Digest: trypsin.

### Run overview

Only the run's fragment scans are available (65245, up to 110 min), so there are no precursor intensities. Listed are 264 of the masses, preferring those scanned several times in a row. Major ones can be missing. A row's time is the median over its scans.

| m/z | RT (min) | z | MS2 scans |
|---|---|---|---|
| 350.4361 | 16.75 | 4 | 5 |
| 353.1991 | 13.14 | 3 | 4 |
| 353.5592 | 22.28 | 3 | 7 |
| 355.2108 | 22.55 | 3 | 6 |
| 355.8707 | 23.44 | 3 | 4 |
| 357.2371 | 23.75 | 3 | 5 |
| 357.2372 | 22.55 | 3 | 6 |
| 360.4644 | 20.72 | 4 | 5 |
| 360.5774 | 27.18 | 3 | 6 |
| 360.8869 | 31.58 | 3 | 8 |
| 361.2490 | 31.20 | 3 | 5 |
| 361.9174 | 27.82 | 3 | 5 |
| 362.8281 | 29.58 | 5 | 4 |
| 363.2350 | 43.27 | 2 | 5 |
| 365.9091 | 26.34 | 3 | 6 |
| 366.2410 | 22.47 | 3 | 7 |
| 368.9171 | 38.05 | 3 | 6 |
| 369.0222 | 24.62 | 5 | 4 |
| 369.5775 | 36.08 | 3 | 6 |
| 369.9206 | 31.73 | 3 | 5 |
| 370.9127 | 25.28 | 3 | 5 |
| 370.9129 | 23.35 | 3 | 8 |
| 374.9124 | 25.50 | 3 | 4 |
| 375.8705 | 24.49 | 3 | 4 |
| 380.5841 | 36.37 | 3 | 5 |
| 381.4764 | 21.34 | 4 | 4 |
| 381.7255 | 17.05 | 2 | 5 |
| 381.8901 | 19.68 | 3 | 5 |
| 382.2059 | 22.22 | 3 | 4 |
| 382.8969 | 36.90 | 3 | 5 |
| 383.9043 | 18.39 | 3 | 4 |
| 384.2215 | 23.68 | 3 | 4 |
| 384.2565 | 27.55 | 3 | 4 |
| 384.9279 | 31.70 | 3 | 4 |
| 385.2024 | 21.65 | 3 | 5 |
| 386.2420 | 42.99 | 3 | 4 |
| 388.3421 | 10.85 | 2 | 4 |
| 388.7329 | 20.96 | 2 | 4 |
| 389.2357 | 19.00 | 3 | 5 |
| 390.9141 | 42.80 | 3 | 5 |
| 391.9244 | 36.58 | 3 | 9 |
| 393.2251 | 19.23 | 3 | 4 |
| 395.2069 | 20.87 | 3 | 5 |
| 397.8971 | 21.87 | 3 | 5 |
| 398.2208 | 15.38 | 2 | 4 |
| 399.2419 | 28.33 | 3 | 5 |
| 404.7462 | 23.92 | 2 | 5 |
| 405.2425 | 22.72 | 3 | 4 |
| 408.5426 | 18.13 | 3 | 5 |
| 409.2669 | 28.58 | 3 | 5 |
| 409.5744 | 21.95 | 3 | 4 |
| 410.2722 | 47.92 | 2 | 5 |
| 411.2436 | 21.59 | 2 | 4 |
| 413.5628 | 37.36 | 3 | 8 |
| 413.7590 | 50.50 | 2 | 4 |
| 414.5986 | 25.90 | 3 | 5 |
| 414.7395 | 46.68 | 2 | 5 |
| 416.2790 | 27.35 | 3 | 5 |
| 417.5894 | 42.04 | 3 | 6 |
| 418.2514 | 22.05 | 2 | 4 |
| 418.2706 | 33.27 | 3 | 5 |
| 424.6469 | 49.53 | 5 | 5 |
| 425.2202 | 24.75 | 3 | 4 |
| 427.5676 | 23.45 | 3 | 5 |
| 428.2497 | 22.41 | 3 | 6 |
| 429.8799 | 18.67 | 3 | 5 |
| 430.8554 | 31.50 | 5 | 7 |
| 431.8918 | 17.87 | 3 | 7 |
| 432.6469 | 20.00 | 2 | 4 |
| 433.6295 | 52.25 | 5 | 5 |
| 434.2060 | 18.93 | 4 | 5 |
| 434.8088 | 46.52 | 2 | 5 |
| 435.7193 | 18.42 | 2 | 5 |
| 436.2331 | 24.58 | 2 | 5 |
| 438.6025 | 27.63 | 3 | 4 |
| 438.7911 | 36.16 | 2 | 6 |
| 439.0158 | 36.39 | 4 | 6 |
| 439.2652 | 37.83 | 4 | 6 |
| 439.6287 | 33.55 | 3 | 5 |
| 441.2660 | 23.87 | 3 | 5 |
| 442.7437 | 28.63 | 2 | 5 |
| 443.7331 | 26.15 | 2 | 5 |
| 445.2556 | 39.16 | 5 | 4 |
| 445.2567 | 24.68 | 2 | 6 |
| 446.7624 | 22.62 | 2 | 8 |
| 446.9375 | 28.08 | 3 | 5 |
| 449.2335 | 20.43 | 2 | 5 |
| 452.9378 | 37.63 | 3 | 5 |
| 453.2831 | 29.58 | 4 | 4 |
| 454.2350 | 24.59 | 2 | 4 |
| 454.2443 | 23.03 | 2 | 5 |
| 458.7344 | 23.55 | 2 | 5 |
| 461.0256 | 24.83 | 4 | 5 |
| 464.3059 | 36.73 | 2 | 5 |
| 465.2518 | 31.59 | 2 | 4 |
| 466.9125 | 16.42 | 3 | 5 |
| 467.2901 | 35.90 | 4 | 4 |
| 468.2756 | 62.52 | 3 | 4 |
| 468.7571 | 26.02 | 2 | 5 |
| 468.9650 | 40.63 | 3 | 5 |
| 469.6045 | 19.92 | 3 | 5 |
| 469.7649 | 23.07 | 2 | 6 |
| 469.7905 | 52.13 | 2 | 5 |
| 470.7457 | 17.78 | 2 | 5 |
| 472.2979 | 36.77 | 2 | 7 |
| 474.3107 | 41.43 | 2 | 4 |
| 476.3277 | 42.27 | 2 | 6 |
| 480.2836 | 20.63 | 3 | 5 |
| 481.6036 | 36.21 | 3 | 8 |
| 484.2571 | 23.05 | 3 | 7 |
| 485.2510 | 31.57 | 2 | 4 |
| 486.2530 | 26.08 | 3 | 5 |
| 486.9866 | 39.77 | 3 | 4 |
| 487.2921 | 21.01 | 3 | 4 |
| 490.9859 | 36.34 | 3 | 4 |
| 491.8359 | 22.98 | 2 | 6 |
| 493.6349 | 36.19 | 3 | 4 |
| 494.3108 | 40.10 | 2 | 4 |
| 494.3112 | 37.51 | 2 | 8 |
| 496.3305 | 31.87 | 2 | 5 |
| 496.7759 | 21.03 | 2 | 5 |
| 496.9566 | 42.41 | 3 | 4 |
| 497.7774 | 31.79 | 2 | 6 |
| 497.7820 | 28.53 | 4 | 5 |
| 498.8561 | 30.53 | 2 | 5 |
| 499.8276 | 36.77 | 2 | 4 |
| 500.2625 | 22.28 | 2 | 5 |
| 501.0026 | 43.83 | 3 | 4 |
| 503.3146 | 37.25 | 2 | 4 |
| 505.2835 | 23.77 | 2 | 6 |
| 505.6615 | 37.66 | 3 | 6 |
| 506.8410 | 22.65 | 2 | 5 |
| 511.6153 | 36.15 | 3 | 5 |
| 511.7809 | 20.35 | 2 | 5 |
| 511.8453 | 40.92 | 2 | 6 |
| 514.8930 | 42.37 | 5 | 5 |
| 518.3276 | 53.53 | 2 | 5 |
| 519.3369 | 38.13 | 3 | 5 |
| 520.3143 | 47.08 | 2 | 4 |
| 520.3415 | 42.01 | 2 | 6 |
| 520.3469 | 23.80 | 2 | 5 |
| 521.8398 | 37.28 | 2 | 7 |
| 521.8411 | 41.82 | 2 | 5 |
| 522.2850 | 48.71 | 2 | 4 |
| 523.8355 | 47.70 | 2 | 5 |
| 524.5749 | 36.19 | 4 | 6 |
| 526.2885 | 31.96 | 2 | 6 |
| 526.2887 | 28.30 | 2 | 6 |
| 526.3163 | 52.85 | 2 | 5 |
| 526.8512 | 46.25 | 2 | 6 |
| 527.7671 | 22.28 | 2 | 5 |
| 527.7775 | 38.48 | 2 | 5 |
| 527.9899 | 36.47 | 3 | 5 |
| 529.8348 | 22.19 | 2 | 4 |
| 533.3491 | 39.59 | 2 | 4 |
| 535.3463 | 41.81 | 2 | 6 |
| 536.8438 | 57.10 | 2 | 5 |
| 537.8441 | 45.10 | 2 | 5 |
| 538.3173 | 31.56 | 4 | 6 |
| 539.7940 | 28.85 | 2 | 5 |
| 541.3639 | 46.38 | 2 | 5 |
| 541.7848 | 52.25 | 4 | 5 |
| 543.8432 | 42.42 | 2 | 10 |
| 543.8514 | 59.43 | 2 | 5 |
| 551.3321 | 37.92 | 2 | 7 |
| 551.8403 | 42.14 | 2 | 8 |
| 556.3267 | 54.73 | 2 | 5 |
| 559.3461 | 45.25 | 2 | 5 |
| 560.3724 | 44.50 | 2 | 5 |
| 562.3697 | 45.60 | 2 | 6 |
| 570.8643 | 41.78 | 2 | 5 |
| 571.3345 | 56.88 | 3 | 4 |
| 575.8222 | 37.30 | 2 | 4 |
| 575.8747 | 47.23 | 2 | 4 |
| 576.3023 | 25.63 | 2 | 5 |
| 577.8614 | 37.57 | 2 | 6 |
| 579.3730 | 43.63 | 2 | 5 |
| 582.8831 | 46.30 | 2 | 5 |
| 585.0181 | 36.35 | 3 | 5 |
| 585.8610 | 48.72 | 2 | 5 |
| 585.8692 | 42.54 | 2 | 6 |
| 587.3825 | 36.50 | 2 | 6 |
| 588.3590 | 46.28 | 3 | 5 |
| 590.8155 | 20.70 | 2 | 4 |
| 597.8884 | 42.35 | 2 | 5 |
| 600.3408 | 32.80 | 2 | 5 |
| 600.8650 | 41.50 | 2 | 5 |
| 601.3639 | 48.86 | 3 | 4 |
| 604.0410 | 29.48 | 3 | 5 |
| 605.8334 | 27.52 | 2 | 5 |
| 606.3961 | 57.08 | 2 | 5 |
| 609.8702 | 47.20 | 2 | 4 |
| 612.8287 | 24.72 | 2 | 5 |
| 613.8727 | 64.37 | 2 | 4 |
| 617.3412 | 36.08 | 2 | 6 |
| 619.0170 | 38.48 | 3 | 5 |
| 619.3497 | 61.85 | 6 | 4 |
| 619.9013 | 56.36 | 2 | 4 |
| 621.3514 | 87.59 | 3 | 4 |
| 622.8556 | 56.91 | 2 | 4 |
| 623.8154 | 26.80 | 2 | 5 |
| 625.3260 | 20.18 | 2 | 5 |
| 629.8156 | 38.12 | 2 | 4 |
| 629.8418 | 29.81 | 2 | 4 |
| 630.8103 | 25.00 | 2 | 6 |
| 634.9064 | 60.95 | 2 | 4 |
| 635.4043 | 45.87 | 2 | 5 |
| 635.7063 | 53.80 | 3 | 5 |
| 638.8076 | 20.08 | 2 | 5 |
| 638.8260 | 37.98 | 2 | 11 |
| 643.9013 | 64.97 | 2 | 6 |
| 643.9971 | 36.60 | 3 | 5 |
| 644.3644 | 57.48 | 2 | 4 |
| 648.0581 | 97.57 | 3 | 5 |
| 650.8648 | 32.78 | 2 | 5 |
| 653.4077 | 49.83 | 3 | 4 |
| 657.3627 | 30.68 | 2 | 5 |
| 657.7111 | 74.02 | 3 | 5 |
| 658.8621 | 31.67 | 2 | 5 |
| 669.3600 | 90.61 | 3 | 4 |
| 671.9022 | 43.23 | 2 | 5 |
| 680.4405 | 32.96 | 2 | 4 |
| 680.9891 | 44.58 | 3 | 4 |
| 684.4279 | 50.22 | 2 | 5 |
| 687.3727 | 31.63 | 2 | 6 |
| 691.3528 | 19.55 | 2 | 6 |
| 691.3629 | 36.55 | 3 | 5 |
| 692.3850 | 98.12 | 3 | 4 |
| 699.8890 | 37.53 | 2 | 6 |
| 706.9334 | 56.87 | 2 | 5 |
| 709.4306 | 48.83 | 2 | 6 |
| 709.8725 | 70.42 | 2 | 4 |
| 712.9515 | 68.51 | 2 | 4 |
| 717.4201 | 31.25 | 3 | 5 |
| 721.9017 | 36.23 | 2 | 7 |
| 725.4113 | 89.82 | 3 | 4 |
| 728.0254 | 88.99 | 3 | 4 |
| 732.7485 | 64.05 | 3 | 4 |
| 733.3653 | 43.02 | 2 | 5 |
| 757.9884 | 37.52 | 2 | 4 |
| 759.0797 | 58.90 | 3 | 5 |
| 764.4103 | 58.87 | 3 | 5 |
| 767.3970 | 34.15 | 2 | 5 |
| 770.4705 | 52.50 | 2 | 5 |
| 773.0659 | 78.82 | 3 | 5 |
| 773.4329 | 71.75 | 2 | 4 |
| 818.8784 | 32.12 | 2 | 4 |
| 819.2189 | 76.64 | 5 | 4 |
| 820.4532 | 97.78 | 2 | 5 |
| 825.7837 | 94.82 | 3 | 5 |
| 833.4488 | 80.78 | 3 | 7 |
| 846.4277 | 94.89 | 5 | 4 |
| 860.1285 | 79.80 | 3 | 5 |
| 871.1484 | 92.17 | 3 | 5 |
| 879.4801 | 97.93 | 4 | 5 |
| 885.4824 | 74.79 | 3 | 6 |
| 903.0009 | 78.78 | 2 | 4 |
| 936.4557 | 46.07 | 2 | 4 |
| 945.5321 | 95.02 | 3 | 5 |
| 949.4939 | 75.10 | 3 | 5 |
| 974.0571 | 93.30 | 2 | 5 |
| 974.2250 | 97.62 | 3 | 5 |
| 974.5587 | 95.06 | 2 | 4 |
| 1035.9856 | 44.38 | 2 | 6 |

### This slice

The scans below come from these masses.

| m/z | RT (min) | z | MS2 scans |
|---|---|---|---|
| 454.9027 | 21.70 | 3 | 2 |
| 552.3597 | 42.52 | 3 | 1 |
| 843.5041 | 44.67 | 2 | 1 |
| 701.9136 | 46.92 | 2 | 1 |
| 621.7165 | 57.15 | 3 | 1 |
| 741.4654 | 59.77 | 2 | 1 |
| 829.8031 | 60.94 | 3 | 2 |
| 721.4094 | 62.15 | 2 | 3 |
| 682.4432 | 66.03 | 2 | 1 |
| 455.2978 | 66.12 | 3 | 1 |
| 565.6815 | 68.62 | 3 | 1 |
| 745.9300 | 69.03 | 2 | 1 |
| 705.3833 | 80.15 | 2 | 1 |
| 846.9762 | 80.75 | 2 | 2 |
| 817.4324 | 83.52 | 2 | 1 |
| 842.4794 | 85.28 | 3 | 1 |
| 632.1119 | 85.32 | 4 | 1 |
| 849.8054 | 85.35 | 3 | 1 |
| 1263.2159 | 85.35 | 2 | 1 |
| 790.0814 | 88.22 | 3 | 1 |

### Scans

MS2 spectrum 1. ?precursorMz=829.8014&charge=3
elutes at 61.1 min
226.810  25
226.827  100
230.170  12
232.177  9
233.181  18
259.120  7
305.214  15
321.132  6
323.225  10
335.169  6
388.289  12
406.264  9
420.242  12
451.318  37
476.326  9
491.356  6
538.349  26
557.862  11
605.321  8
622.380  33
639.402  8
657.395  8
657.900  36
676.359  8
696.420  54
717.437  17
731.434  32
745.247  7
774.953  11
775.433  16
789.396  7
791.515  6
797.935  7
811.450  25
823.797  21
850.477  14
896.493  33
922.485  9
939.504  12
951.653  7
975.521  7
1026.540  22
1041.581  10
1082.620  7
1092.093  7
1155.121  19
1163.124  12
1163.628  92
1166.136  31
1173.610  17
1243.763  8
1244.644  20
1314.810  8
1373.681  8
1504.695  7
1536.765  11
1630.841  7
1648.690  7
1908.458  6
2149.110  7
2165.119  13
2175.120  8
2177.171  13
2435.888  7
Top candidate: (tmtpro)-TLK(tmtpro)YEAFSQDGTSK(tmtpro)
Match probability: 99%
What each peak is:
696.420 → y4
451.318 → y1
657.900 → b6(2+)
896.493 → b10(2+)
622.380 → b5(2+)
731.434 → b7(2+)
538.349 → y2
811.450 → y5
1026.540 → y7
823.797 → p-18(3+)
1244.644 → y9
1173.610 → y8
305.214 → tag ion
939.504 → y6
557.862 → b4(2+)
1536.765 → y11
774.953 → b8(2+)
1041.581 → y13(2+)
406.264 → b1
476.326 → b3(2+)
922.485 → y6-17
639.402 → y3
1373.681 → y10
1243.763 → b5
1314.810 → b6
975.521 → b12(2+)
951.653 → b3
491.356 → a2

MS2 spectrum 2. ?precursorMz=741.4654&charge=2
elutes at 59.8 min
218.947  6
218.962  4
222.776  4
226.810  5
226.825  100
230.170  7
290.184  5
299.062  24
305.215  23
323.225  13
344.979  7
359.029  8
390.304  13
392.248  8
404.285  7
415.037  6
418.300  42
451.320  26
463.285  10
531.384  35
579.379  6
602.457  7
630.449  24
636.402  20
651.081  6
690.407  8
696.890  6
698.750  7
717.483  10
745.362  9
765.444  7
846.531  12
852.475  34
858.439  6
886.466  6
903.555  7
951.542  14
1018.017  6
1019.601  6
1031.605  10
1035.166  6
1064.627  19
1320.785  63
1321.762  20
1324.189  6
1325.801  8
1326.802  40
Top candidate: (tmtpro)-ILVSEGQK(tmtpro)
Match probability: 99%
What each peak is:
418.300 → b1
531.384 → b2
852.475 → y5
451.320 → y1
630.449 → b3
305.215 → tag ion
636.402 → y3
1064.627 → y7
951.542 → y6
390.304 → a1
846.531 → b5
1031.605 → b7
717.483 → b4
903.555 → b6
765.444 → y4
602.457 → a3
579.379 → y2

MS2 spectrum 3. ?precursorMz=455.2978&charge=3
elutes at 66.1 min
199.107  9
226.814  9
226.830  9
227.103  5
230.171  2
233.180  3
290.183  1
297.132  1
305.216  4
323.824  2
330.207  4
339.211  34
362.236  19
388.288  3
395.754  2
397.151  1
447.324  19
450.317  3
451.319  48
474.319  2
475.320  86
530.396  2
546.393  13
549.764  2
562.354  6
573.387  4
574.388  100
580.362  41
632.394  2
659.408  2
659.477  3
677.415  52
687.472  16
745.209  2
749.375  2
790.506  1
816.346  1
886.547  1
Top candidate: (tmtpro)-GIVLPEK(tmtpro)
Match probability: 99%
What each peak is:
574.388 → b3
475.320 → b2
677.415 → y3
451.319 → y1
580.362 → y2
339.211 → y3(2+)
447.324 → a2
362.236 → b1
687.472 → b4
546.393 → a3
199.107 → internal PE-28
562.354 → y2-18
227.103 → internal PE
305.216 → tag ion
330.207 → y3-18(2+)
659.477 → a4
395.754 → y4(2+)
659.408 → y3-18
790.506 → y4

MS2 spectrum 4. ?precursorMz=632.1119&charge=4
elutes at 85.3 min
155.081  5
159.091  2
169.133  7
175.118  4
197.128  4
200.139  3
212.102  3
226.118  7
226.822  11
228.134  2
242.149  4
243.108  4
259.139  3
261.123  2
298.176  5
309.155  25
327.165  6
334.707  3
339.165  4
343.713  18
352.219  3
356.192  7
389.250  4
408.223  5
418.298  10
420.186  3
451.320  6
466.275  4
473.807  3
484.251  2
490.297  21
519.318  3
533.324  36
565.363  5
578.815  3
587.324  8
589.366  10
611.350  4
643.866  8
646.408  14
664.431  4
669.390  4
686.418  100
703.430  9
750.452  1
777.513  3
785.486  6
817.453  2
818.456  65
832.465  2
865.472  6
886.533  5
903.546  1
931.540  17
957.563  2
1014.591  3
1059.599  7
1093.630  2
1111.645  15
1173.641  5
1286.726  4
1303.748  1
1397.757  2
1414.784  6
Top candidate: (tmtpro)-IDIGDLQNLQPGATVPVTLTR
Match probability: 99%
What each peak is:
686.418 → y6
818.456 → b5
533.324 → b2
490.297 → y4
343.713 → y6(2+)
931.540 → b6
1111.645 → y11
646.408 → b3
589.366 → y5
418.298 → b1
703.430 → b4
226.118 → internal QP
356.192 → internal LQN
1059.599 → b7
169.133 → internal VP-28
327.165 → internal PGAT
785.486 → y7
1414.784 → b10
1173.641 → b8
155.081 → internal PG
886.533 → y8
298.176 → internal TVP
1286.726 → b9
242.149 → internal LQ
669.390 → y6-17
197.128 → internal VP
175.118 → y1
611.350 → y12-18(2+)
243.108 → internal QN
389.250 → y3
1014.591 → y10
200.139 → internal NL-28
259.139 → y2-17
334.707 → y6-18(2+)
228.134 → internal NL
1093.630 → y11-18
484.251 → internal QNLQ
957.563 → y9
1397.757 → b10-17
903.546 → a6

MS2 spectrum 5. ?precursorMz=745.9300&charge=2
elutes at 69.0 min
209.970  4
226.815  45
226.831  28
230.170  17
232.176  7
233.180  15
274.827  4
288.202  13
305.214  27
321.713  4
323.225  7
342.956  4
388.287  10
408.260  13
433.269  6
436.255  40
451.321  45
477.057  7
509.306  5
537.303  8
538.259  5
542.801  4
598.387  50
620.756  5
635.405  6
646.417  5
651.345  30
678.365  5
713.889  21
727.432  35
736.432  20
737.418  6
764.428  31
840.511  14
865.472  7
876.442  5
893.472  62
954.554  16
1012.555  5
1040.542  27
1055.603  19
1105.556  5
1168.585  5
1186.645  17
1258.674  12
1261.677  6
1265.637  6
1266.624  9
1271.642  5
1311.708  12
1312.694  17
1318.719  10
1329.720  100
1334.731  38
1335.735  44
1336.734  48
Top candidate: (tmtpro)-MTNLEFK(tmtpro)
Match probability: 99%
What each peak is:
893.472 → b5
598.387 → y2
451.321 → y1
436.255 → b1
727.432 → y3
764.428 → b4
651.345 → b3
1040.542 → b6
305.214 → tag ion
736.432 → a4
1055.603 → y6
954.554 → y5
840.511 → y4
408.260 → a1
537.303 → b2
865.472 → a5
737.418 → p-17(2+)
876.442 → b5-17
509.306 → a2

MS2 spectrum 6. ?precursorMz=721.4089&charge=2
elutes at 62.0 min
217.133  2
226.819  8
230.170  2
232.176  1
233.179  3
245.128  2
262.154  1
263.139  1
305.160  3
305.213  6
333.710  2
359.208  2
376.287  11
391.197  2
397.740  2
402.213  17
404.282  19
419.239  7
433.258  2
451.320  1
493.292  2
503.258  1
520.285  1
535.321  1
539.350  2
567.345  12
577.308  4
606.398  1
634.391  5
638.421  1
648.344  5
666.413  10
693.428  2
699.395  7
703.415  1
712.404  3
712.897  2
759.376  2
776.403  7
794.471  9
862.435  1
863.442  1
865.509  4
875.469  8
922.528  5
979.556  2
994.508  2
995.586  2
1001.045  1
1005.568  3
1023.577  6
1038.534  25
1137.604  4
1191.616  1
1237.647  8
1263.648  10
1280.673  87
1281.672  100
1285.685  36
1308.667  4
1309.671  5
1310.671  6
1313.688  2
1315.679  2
Top candidate: (tmtpro)-VYVQAGTPFR
Match probability: 99%
What each peak is:
1038.534 → y9
404.282 → b1
402.213 → y3-17
567.345 → b2
376.287 → a1
666.413 → b3
794.471 → b4
875.469 → y8
419.239 → y3
776.403 → y7
1023.577 → b7
305.213 → tag ion
922.528 → b6
648.344 → y6
865.509 → b5
577.308 → y5
305.160 → y2-17
712.404 → p-18(2+)
1005.568 → b7-18
995.586 → a7
391.197 → internal YVQ
539.350 → a2
712.897 → p-17(2+)
759.376 → y7-17
520.285 → y4
638.421 → a3
503.258 → y4-17

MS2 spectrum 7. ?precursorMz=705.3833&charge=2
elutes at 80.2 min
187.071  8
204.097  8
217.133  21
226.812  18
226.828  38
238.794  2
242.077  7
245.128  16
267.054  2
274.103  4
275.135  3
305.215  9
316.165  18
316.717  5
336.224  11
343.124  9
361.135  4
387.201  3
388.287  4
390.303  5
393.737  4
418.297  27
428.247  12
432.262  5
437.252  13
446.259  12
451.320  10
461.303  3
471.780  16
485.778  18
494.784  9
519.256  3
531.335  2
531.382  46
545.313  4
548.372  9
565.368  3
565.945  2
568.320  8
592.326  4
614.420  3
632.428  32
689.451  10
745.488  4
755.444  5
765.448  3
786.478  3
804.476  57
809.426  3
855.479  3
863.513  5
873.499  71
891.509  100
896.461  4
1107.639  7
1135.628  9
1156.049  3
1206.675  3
Top candidate: (tmtpro)-LLTGDSPFAAN
Match probability: 99%
What each peak is:
891.509 → b6
873.499 → b6-18
804.476 → b5
531.382 → b2
632.428 → b3
418.297 → b1
217.133 → internal PF-28
316.165 → internal PFA
245.128 → internal PF
689.451 → b4
305.215 → tag ion
1135.628 → b8
204.097 → y2
187.071 → y2-17
1107.639 → a8
390.303 → a1
863.513 → a6
274.103 → internal TGD
361.135 → internal TGDS
519.256 → y5
387.201 → internal PFAA
614.420 → b3-18
1206.675 → b9
275.135 → y3

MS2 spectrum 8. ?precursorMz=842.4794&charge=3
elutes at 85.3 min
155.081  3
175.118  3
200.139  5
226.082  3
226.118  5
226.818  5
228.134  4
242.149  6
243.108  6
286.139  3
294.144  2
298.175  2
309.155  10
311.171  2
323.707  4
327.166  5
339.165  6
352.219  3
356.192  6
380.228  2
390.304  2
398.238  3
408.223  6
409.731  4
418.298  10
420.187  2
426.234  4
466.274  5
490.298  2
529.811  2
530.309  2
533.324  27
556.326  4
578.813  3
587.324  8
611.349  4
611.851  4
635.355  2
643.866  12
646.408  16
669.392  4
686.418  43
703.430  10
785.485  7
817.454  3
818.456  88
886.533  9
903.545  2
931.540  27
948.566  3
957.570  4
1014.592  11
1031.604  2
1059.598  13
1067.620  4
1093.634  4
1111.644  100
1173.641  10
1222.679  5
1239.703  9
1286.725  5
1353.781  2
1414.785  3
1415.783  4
The same neutral mass as scan 4, at another charge and at about the same time. Recurring here: scan 4's y1, y4, y6, y7, y8, y9, y10 and y11.
Top candidate: (tmtpro)-IDIGDLQNLQPGATVPVTLTR
Match probability: 99%
What each peak is:
1111.644 → y11
818.456 → b5
686.418 → y6
931.540 → b6
533.324 → b2
646.408 → b3
1059.598 → b7
1014.592 → y10
703.430 → b4
418.298 → b1
1173.641 → b8
886.533 → y8
1239.703 → y12
785.485 → y7
243.108 → internal QN
242.149 → internal LQ
356.192 → internal LQN
226.118 → internal QP
1222.679 → y12-17
327.166 → internal PGAT
1286.725 → b9
200.139 → internal NL-28
957.570 → y9
611.851 → y12-18(2+)+i
556.326 → y11(2+)
669.392 → y6-17
228.134 → internal NL
611.349 → y12-18(2+)
426.234 → internal PGATV
1093.634 → y11-18
1415.783 → b10+i
1414.785 → b10
155.081 → internal PG
175.118 → y1
286.139 → internal DIG
390.304 → a1
490.298 → y4
903.545 → a6
298.175 → internal TVP
1031.604 → a7

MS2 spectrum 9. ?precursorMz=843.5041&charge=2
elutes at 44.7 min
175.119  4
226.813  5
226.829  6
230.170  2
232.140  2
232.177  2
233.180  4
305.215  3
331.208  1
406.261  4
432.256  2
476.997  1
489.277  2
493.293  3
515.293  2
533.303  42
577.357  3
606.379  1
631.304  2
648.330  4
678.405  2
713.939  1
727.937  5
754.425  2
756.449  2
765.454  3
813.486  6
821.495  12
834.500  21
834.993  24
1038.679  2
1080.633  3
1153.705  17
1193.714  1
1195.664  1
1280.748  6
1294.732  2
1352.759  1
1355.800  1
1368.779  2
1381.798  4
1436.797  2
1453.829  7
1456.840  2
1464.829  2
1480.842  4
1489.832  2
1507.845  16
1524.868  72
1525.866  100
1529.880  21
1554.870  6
Top candidate: (tmtpro)-TSLK(tmtpro)DTTVGR
Match probability: 99%
What each peak is:
533.303 → y5
834.993 → p-17(2+)
834.500 → p-18(2+)
1153.705 → b5
1280.748 → y9
727.937 → b8(2+)
406.261 → b1
648.330 → y6
175.119 → y1
577.357 → b5(2+)
305.215 → tag ion
1080.633 → y7
493.293 → b2
756.449 → b9(2+)
1038.679 → b4
232.140 → y2
432.256 → y4
678.405 → b7(2+)
515.293 → y5-18
631.304 → y6-17
1193.714 → y8
331.208 → y3
606.379 → b3
1355.800 → b7

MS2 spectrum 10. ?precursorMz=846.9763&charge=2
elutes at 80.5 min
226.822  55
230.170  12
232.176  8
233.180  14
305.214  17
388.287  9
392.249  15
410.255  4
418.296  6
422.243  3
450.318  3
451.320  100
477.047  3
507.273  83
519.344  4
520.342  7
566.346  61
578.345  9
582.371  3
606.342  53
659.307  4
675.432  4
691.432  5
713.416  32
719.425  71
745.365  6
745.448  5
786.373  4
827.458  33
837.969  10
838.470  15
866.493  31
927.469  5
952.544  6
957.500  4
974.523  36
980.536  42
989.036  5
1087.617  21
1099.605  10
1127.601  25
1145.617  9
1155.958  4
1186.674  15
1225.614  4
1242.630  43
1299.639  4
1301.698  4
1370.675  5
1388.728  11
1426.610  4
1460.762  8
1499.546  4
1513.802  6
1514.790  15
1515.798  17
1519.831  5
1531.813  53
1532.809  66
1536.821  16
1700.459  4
Top candidate: (tmtpro)-SDVLFNFN(deam)K(tmtpro)
Match probability: 99%
What each peak is:
451.320 → y1
507.273 → b2
719.425 → b4
566.346 → y2
606.342 → b3
1242.630 → b8
980.536 → b6
974.523 → y5
827.458 → y4
713.416 → y3
866.493 → b5
1127.601 → b7
1087.617 → y6
305.214 → tag ion
392.249 → b1
838.470 → p-17(2+)
1186.674 → y7
837.969 → p-18(2+)
1099.605 → a7
578.345 → a3
952.544 → a6
691.432 → a4
1301.698 → y8
1225.614 → b8-17
957.500 → y5-17

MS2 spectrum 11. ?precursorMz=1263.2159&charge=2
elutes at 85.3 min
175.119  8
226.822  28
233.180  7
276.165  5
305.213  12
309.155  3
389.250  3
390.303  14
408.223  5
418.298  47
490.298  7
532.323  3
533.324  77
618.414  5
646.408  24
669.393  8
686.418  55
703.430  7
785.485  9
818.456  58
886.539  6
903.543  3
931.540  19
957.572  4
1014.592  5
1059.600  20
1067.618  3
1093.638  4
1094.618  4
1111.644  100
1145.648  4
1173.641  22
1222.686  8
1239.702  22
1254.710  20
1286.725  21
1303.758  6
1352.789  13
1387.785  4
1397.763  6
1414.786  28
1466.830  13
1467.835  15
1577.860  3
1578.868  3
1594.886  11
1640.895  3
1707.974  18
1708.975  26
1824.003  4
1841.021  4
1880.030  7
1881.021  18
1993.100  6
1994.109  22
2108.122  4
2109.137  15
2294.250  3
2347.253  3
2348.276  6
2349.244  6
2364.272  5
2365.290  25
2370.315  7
Same neutral mass as scan 8, in a different charge state and at about the same time. Recurring here: scan 8's y4, y6, y7, y8, y9, y10, y11 and y12.
Top candidate: (tmtpro)-IDIGDLQNLQPGATVPVTLTR
Match probability: 99%
What each peak is:
1111.644 → y11
533.324 → b2
818.456 → b5
686.418 → y6
418.298 → b1
1414.786 → b10
1708.975 → y16+i
646.408 → b3
1239.702 → y12
1173.641 → b8
1286.725 → b9
1059.600 → b7
1254.710 → p-17(2+)
931.540 → b6
1707.974 → y16
1467.835 → y14+i
390.303 → a1
1466.830 → y14
1352.789 → y13
305.213 → tag ion
1594.886 → y15
785.485 → y7
669.393 → y6-17
1222.686 → y12-17
175.119 → y1
703.430 → b4
1880.030 → y18
490.298 → y4
886.539 → y8
1993.100 → y19
1397.763 → b10-17
618.414 → a3
1014.592 → y10
276.165 → y2
957.572 → y9
1094.618 → y11-17
2108.122 → y20
1093.638 → y11-18
1145.648 → a8
1578.868 → y15-17+i
903.543 → a6
389.250 → y3
1577.860 → y15-17

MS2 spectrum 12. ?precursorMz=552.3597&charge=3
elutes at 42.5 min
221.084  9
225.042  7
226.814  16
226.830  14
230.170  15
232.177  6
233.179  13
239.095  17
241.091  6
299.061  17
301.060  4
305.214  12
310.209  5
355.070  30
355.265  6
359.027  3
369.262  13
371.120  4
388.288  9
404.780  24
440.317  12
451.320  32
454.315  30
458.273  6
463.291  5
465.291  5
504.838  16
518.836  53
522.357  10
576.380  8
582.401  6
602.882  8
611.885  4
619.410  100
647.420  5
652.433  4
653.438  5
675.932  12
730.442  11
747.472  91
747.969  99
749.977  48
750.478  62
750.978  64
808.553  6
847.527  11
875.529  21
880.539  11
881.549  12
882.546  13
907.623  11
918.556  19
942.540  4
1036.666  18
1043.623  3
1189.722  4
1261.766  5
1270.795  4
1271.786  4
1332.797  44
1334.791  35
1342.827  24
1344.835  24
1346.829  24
Top candidate: (tmtpro)-K(tmtpro)AVEPAK(tmtpro)
Match probability: 99%
What each peak is:
619.410 → y3
518.836 → b4(2+)
451.320 → y1
454.315 → b3(2+)
404.780 → b2(2+)
918.556 → y6
1036.666 → b4
369.262 → b1(2+)
305.214 → tag ion
907.623 → b3
730.442 → y4-18
847.527 → y5
522.357 → y2
602.882 → b6(2+)
808.553 → b2
310.209 → y3(2+)

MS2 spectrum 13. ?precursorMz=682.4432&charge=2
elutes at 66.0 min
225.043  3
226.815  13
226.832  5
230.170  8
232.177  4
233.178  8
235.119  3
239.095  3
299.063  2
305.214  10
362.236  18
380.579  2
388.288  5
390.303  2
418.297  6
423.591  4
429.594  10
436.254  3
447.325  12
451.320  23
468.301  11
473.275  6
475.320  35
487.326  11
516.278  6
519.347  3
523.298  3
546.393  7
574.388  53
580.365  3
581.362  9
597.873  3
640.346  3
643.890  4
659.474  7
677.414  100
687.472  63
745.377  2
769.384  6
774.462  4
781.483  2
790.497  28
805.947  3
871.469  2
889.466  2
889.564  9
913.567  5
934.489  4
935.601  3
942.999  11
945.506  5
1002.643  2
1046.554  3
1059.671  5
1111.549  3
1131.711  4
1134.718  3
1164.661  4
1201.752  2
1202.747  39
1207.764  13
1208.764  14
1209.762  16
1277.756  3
The same neutral mass as scan 3, in a different charge state and at about the same time. Shared peaks include that scan's b1, b2, b3, b4, y1, y2, y3 and y4.
Top candidate: (tmtpro)-GIVLPEK(tmtpro)
Match probability: 99%
What each peak is:
677.414 → y3
687.472 → b4
574.388 → b3
475.320 → b2
790.497 → y4
451.320 → y1
362.236 → b1
447.325 → a2
305.214 → tag ion
889.564 → y5
546.393 → a3
659.474 → a4
913.567 → b6
580.365 → y2
1002.643 → y6
Another precursor seems to contribute: (tmtpro)-MGFEINDTNLK(tmtpro)R, charge 3, m/z 682.71; its peaks: b3 640.346, b4 769.384, y5 935.601, y7 1164.661, y8 1277.756

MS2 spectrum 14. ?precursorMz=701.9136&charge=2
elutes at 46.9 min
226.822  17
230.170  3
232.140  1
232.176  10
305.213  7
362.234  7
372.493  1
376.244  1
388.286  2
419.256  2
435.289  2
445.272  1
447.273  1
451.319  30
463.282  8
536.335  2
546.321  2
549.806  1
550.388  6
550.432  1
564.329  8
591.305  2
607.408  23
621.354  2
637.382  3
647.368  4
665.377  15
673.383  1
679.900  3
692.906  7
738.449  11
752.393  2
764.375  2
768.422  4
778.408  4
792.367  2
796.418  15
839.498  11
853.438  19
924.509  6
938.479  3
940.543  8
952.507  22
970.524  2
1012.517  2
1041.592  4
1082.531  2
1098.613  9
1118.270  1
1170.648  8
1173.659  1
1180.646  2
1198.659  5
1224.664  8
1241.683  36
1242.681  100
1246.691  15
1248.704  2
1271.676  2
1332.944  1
Top candidate: (tmtpro)-GTTTMGVK(tmtpro)
Match probability: 99%
What each peak is:
451.319 → y1
607.408 → y3
952.507 → b7
853.438 → b6
665.377 → b4
796.418 → b5
738.449 → y4
839.498 → y5
463.282 → b2
564.329 → b3
940.543 → y6
305.213 → tag ion
692.906 → p-18(2+)
362.234 → b1
550.388 → y2
924.509 → a7
647.368 → b4-18
1041.592 → y7
768.422 → a5
778.408 → b5-18
637.382 → a4
435.289 → a2
536.335 → a3
546.321 → b3-18
445.272 → b2-18

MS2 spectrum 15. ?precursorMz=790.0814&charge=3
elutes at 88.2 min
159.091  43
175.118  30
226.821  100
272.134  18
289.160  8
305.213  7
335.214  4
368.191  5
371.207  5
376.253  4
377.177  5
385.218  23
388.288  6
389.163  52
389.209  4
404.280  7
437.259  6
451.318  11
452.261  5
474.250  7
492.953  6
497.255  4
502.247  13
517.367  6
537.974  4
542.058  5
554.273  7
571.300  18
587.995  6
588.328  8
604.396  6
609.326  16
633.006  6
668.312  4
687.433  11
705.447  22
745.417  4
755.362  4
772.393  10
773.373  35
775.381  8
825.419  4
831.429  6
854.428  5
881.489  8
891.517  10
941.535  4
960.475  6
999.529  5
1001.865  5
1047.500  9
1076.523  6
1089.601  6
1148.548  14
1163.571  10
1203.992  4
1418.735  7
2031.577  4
Top candidate: (tmtpro)-VLSTWESLTSENLNLSDR
Match probability: 99%
What each peak is:
159.091 → imm W
175.118 → y1
705.447 → b4
272.134 → y2-18
1148.548 → y10
687.433 → b4-18
891.517 → b5
1047.500 → y9
305.213 → tag ion
404.280 → b1
831.429 → y7
604.396 → b3
960.475 → y8
1089.601 → b7-18
517.367 → b2
377.177 → y3

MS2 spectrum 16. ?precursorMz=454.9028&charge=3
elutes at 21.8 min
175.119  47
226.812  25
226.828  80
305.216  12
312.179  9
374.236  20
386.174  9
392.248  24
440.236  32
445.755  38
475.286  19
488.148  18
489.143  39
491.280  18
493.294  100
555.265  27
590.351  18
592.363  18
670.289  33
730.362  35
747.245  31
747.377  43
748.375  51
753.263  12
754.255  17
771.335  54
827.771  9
Top candidate: (tmtpro)-STVTDDQHR
Match probability: 99%
What each peak is:
493.294 → b2
771.335 → y6
175.119 → y1
670.289 → y5
440.236 → y3
555.265 → y4
392.248 → b1
475.286 → b2-18
592.363 → b3
305.216 → tag ion
386.174 → y6(2+)
312.179 → y2

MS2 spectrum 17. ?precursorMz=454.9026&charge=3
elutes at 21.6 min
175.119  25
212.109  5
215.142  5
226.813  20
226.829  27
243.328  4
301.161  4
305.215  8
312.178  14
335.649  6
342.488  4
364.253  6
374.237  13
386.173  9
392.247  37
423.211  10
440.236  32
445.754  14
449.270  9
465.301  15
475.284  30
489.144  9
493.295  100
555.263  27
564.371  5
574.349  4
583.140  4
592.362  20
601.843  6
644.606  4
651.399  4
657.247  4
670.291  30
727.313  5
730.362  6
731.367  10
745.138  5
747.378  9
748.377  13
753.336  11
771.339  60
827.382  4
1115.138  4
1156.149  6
The same precursor as scan 16 and at about the same time. Recurring here: that scan's b3, y1, y2, y3, y4, y5, y6 and y6(2+).
Top candidate: (tmtpro)-STVTDDQHR
Match probability: 99%
What each peak is:
493.295 → b2
771.339 → y6
392.247 → b1
440.236 → y3
670.291 → y5
475.284 → b2-18
555.263 → y4
175.119 → y1
592.362 → b3
465.301 → a2
312.178 → y2
753.336 → y6-18
423.211 → y3-17
386.173 → y6(2+)
305.215 → tag ion
364.253 → a1
335.649 → y5(2+)
564.371 → a3
212.109 → y3-17(2+)
574.349 → b3-18

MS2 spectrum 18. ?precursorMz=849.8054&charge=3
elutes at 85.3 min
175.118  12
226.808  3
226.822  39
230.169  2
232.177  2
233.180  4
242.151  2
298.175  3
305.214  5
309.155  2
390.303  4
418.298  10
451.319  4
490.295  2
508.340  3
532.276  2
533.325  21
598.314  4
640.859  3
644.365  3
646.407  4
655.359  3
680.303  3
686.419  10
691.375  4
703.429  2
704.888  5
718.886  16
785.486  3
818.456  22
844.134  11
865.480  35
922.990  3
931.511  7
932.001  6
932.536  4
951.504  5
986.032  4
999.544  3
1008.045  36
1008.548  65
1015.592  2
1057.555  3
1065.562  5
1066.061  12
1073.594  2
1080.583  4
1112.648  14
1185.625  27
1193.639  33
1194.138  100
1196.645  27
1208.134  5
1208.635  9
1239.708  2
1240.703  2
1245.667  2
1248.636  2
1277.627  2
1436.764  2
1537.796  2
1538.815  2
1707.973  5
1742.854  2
Compared with scan 4, the neutral mass is about 21.98 Da heavier. Recurring here: that scan's b1, b2, b3, b4, y1, y4, y6 and y7. Shifted by that mass: that scan's b10 to 1436.764.
Top candidate: (tmtpro)-IDIGDLQNLQPGATVPVTLTR and a sodium ion in place of a proton (+21.982 Da), position not fixed by the fragments
Match probability: 90%
What each peak is:
1008.548 → y19(2+)+i
1008.045 → y19(2+)
533.325 → b2
175.118 → y1
1066.061 → y20(2+)+i
844.134 → p-17(3+)
686.419 → y6
418.298 → b1
1065.562 → y20(2+)
305.214 → tag ion
1707.973 → y16
951.504 → y18(2+)
390.303 → a1
646.407 → b3
785.486 → y7
922.990 → y17(2+)
999.544 → y19-17(2+)
298.175 → internal TVP
1240.703 → y12+i
703.429 → b4
1436.764 → b10
490.295 → y4
1239.708 → y12

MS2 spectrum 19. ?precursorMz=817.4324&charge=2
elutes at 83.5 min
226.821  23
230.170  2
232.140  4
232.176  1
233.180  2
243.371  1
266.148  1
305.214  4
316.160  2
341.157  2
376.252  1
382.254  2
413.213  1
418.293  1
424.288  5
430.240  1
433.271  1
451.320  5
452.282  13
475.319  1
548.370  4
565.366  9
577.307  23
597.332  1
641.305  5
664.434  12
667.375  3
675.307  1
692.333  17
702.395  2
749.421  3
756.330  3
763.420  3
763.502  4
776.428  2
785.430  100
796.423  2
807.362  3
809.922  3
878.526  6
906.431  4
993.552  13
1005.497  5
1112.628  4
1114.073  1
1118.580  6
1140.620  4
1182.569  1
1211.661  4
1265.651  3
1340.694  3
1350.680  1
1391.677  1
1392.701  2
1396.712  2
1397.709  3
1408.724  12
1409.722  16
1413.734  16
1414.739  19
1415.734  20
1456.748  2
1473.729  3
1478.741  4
Top candidate: (tmtpro)-FLVVDDFATM(ox)R
Match probability: 98%
What each peak is:
785.430 → p-64(2+)
577.307 → y5-64
692.333 → y6-64
452.282 → b1
993.552 → b6
664.434 → b3
565.366 → b2
878.526 → b5
1118.580 → y10-64
641.305 → y5
1005.497 → y9-64
424.288 → a1
1112.628 → a7
906.431 → y8-64
305.214 → tag ion
1211.661 → b8
763.502 → b4
1140.620 → b7
807.362 → y7-64
756.330 → y6
1182.569 → y10
430.240 → y4-64

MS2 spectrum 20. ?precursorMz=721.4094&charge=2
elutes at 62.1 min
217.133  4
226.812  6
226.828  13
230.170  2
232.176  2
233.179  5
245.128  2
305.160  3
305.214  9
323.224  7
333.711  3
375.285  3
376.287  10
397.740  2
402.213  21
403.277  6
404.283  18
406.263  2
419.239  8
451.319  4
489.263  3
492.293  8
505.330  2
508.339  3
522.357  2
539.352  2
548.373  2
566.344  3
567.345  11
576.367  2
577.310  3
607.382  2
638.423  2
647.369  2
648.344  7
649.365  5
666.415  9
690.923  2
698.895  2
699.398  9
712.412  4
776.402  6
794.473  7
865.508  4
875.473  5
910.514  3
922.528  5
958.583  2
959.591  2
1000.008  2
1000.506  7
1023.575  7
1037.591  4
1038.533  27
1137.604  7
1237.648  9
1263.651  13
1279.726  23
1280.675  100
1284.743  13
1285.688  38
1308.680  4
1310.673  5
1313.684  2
Same precursor as scan 6 and at about the same time. Recurring here: that scan's b6, b7, y3, y5, y6, y7, y8 and y9.
Top candidate: (tmtpro)-VYVQAGTPFR
Match probability: 99%
What each peak is:
1038.533 → y9
402.213 → y3-17
404.283 → b1
567.345 → b2
376.287 → a1
305.214 → tag ion
666.415 → b3
419.239 → y3
794.473 → b4
1023.575 → b7
648.344 → y6
776.402 → y7
922.528 → b6
875.473 → y8
865.508 → b5
577.310 → y5
305.160 → y2-17
638.423 → a3
539.352 → a2

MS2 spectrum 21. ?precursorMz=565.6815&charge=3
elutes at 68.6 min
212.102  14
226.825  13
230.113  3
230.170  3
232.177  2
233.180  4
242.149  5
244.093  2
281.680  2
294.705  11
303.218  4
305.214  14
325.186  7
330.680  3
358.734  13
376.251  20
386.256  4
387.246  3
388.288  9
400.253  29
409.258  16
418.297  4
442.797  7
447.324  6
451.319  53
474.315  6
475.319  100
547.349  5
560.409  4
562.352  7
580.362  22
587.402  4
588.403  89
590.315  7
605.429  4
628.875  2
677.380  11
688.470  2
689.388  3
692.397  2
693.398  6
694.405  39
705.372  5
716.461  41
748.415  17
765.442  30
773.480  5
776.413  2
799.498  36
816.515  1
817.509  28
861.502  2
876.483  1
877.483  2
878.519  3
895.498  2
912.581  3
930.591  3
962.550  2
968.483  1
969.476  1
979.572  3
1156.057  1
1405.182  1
Top candidate: (tmtpro)-AVIQTLANEK(tmtpro)
Match probability: 99%
What each peak is:
475.319 → b2
588.403 → b3
451.319 → y1
716.461 → b4
694.405 → y3
799.498 → b5-18
765.442 → y4
817.509 → b5
580.362 → y2
376.251 → b1
748.415 → y4-17
212.102 → internal QT-18
305.214 → tag ion
677.380 → y3-17
562.352 → y2-18
447.324 → a2
242.149 → internal IQ
560.409 → a3
878.519 → y5
930.591 → b6
979.572 → y6
230.113 → internal QT
912.581 → b6-18
244.093 → internal NE
281.680 → y2-18(2+)
962.550 → y6-17
688.470 → a4
861.502 → y5-17

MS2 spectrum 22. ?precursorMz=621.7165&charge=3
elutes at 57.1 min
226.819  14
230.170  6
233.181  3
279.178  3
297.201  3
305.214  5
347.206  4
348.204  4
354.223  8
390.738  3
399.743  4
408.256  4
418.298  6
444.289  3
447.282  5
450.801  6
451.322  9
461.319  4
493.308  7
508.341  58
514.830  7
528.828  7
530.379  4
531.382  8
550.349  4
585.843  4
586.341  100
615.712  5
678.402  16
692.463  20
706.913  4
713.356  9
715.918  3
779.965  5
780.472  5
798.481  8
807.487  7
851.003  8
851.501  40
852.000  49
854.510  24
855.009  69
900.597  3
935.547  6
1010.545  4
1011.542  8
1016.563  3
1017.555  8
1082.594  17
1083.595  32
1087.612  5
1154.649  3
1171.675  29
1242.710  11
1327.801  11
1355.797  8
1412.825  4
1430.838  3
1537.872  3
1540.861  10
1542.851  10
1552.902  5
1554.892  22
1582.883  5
Top candidate: (tmtpro)-RVGPTLGADAIGK(tmtpro)
Match probability: 99%
What each peak is:
586.341 → b9(2+)
508.341 → y2
1171.675 → b9
692.463 → y4
678.402 → b11(2+)
1327.801 → a11
1242.710 → b10
451.322 → y1
798.481 → b5-17
1355.797 → b11
528.828 → b8(2+)
807.487 → y5
493.308 → b7(2+)
935.547 → y7
305.214 → tag ion
615.712 → p-18(3+)
706.913 → b12(2+)
408.256 → b5(2+)
461.319 → b1
399.743 → b5-17(2+)
1412.825 → b12
1154.649 → b9-17

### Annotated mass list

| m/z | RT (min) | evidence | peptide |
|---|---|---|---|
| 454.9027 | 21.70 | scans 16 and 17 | (tmtpro)-STVTDDQHR |
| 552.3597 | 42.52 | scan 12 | (tmtpro)-K(tmtpro)AVEPAK(tmtpro) |
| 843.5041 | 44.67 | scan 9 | (tmtpro)-TSLK(tmtpro)DTTVGR |
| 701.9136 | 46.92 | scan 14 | (tmtpro)-GTTTMGVK(tmtpro) |
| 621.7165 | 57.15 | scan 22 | (tmtpro)-RVGPTLGADAIGK(tmtpro) |
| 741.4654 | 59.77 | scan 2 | (tmtpro)-ILVSEGQK(tmtpro) |
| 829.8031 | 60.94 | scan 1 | (tmtpro)-TLK(tmtpro)YEAFSQDGTSK(tmtpro) |
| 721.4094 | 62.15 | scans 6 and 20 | (tmtpro)-VYVQAGTPFR |
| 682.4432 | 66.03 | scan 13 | (tmtpro)-GIVLPEK(tmtpro) |
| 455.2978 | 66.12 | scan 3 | (tmtpro)-GIVLPEK(tmtpro) |
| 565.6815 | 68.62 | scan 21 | (tmtpro)-AVIQTLANEK(tmtpro) |
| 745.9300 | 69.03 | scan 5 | (tmtpro)-MTNLEFK(tmtpro) |
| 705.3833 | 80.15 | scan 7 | (tmtpro)-LLTGDSPFAAN |
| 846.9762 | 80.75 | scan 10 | (tmtpro)-SDVLFNFN(deam)K(tmtpro) |
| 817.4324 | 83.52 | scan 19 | (tmtpro)-FLVVDDFATM(ox)R |
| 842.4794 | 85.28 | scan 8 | (tmtpro)-IDIGDLQNLQPGATVPVTLTR |
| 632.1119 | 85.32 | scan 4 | (tmtpro)-IDIGDLQNLQPGATVPVTLTR |
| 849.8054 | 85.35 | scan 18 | (tmtpro)-IDIGDLQNLQPGATVPVTLTR + a sodium ion in place of a proton (+21.982 Da) (site open) |
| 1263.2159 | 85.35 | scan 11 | (tmtpro)-IDIGDLQNLQPGATVPVTLTR |
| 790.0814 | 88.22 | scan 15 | (tmtpro)-VLSTWESLTSENLNLSDR |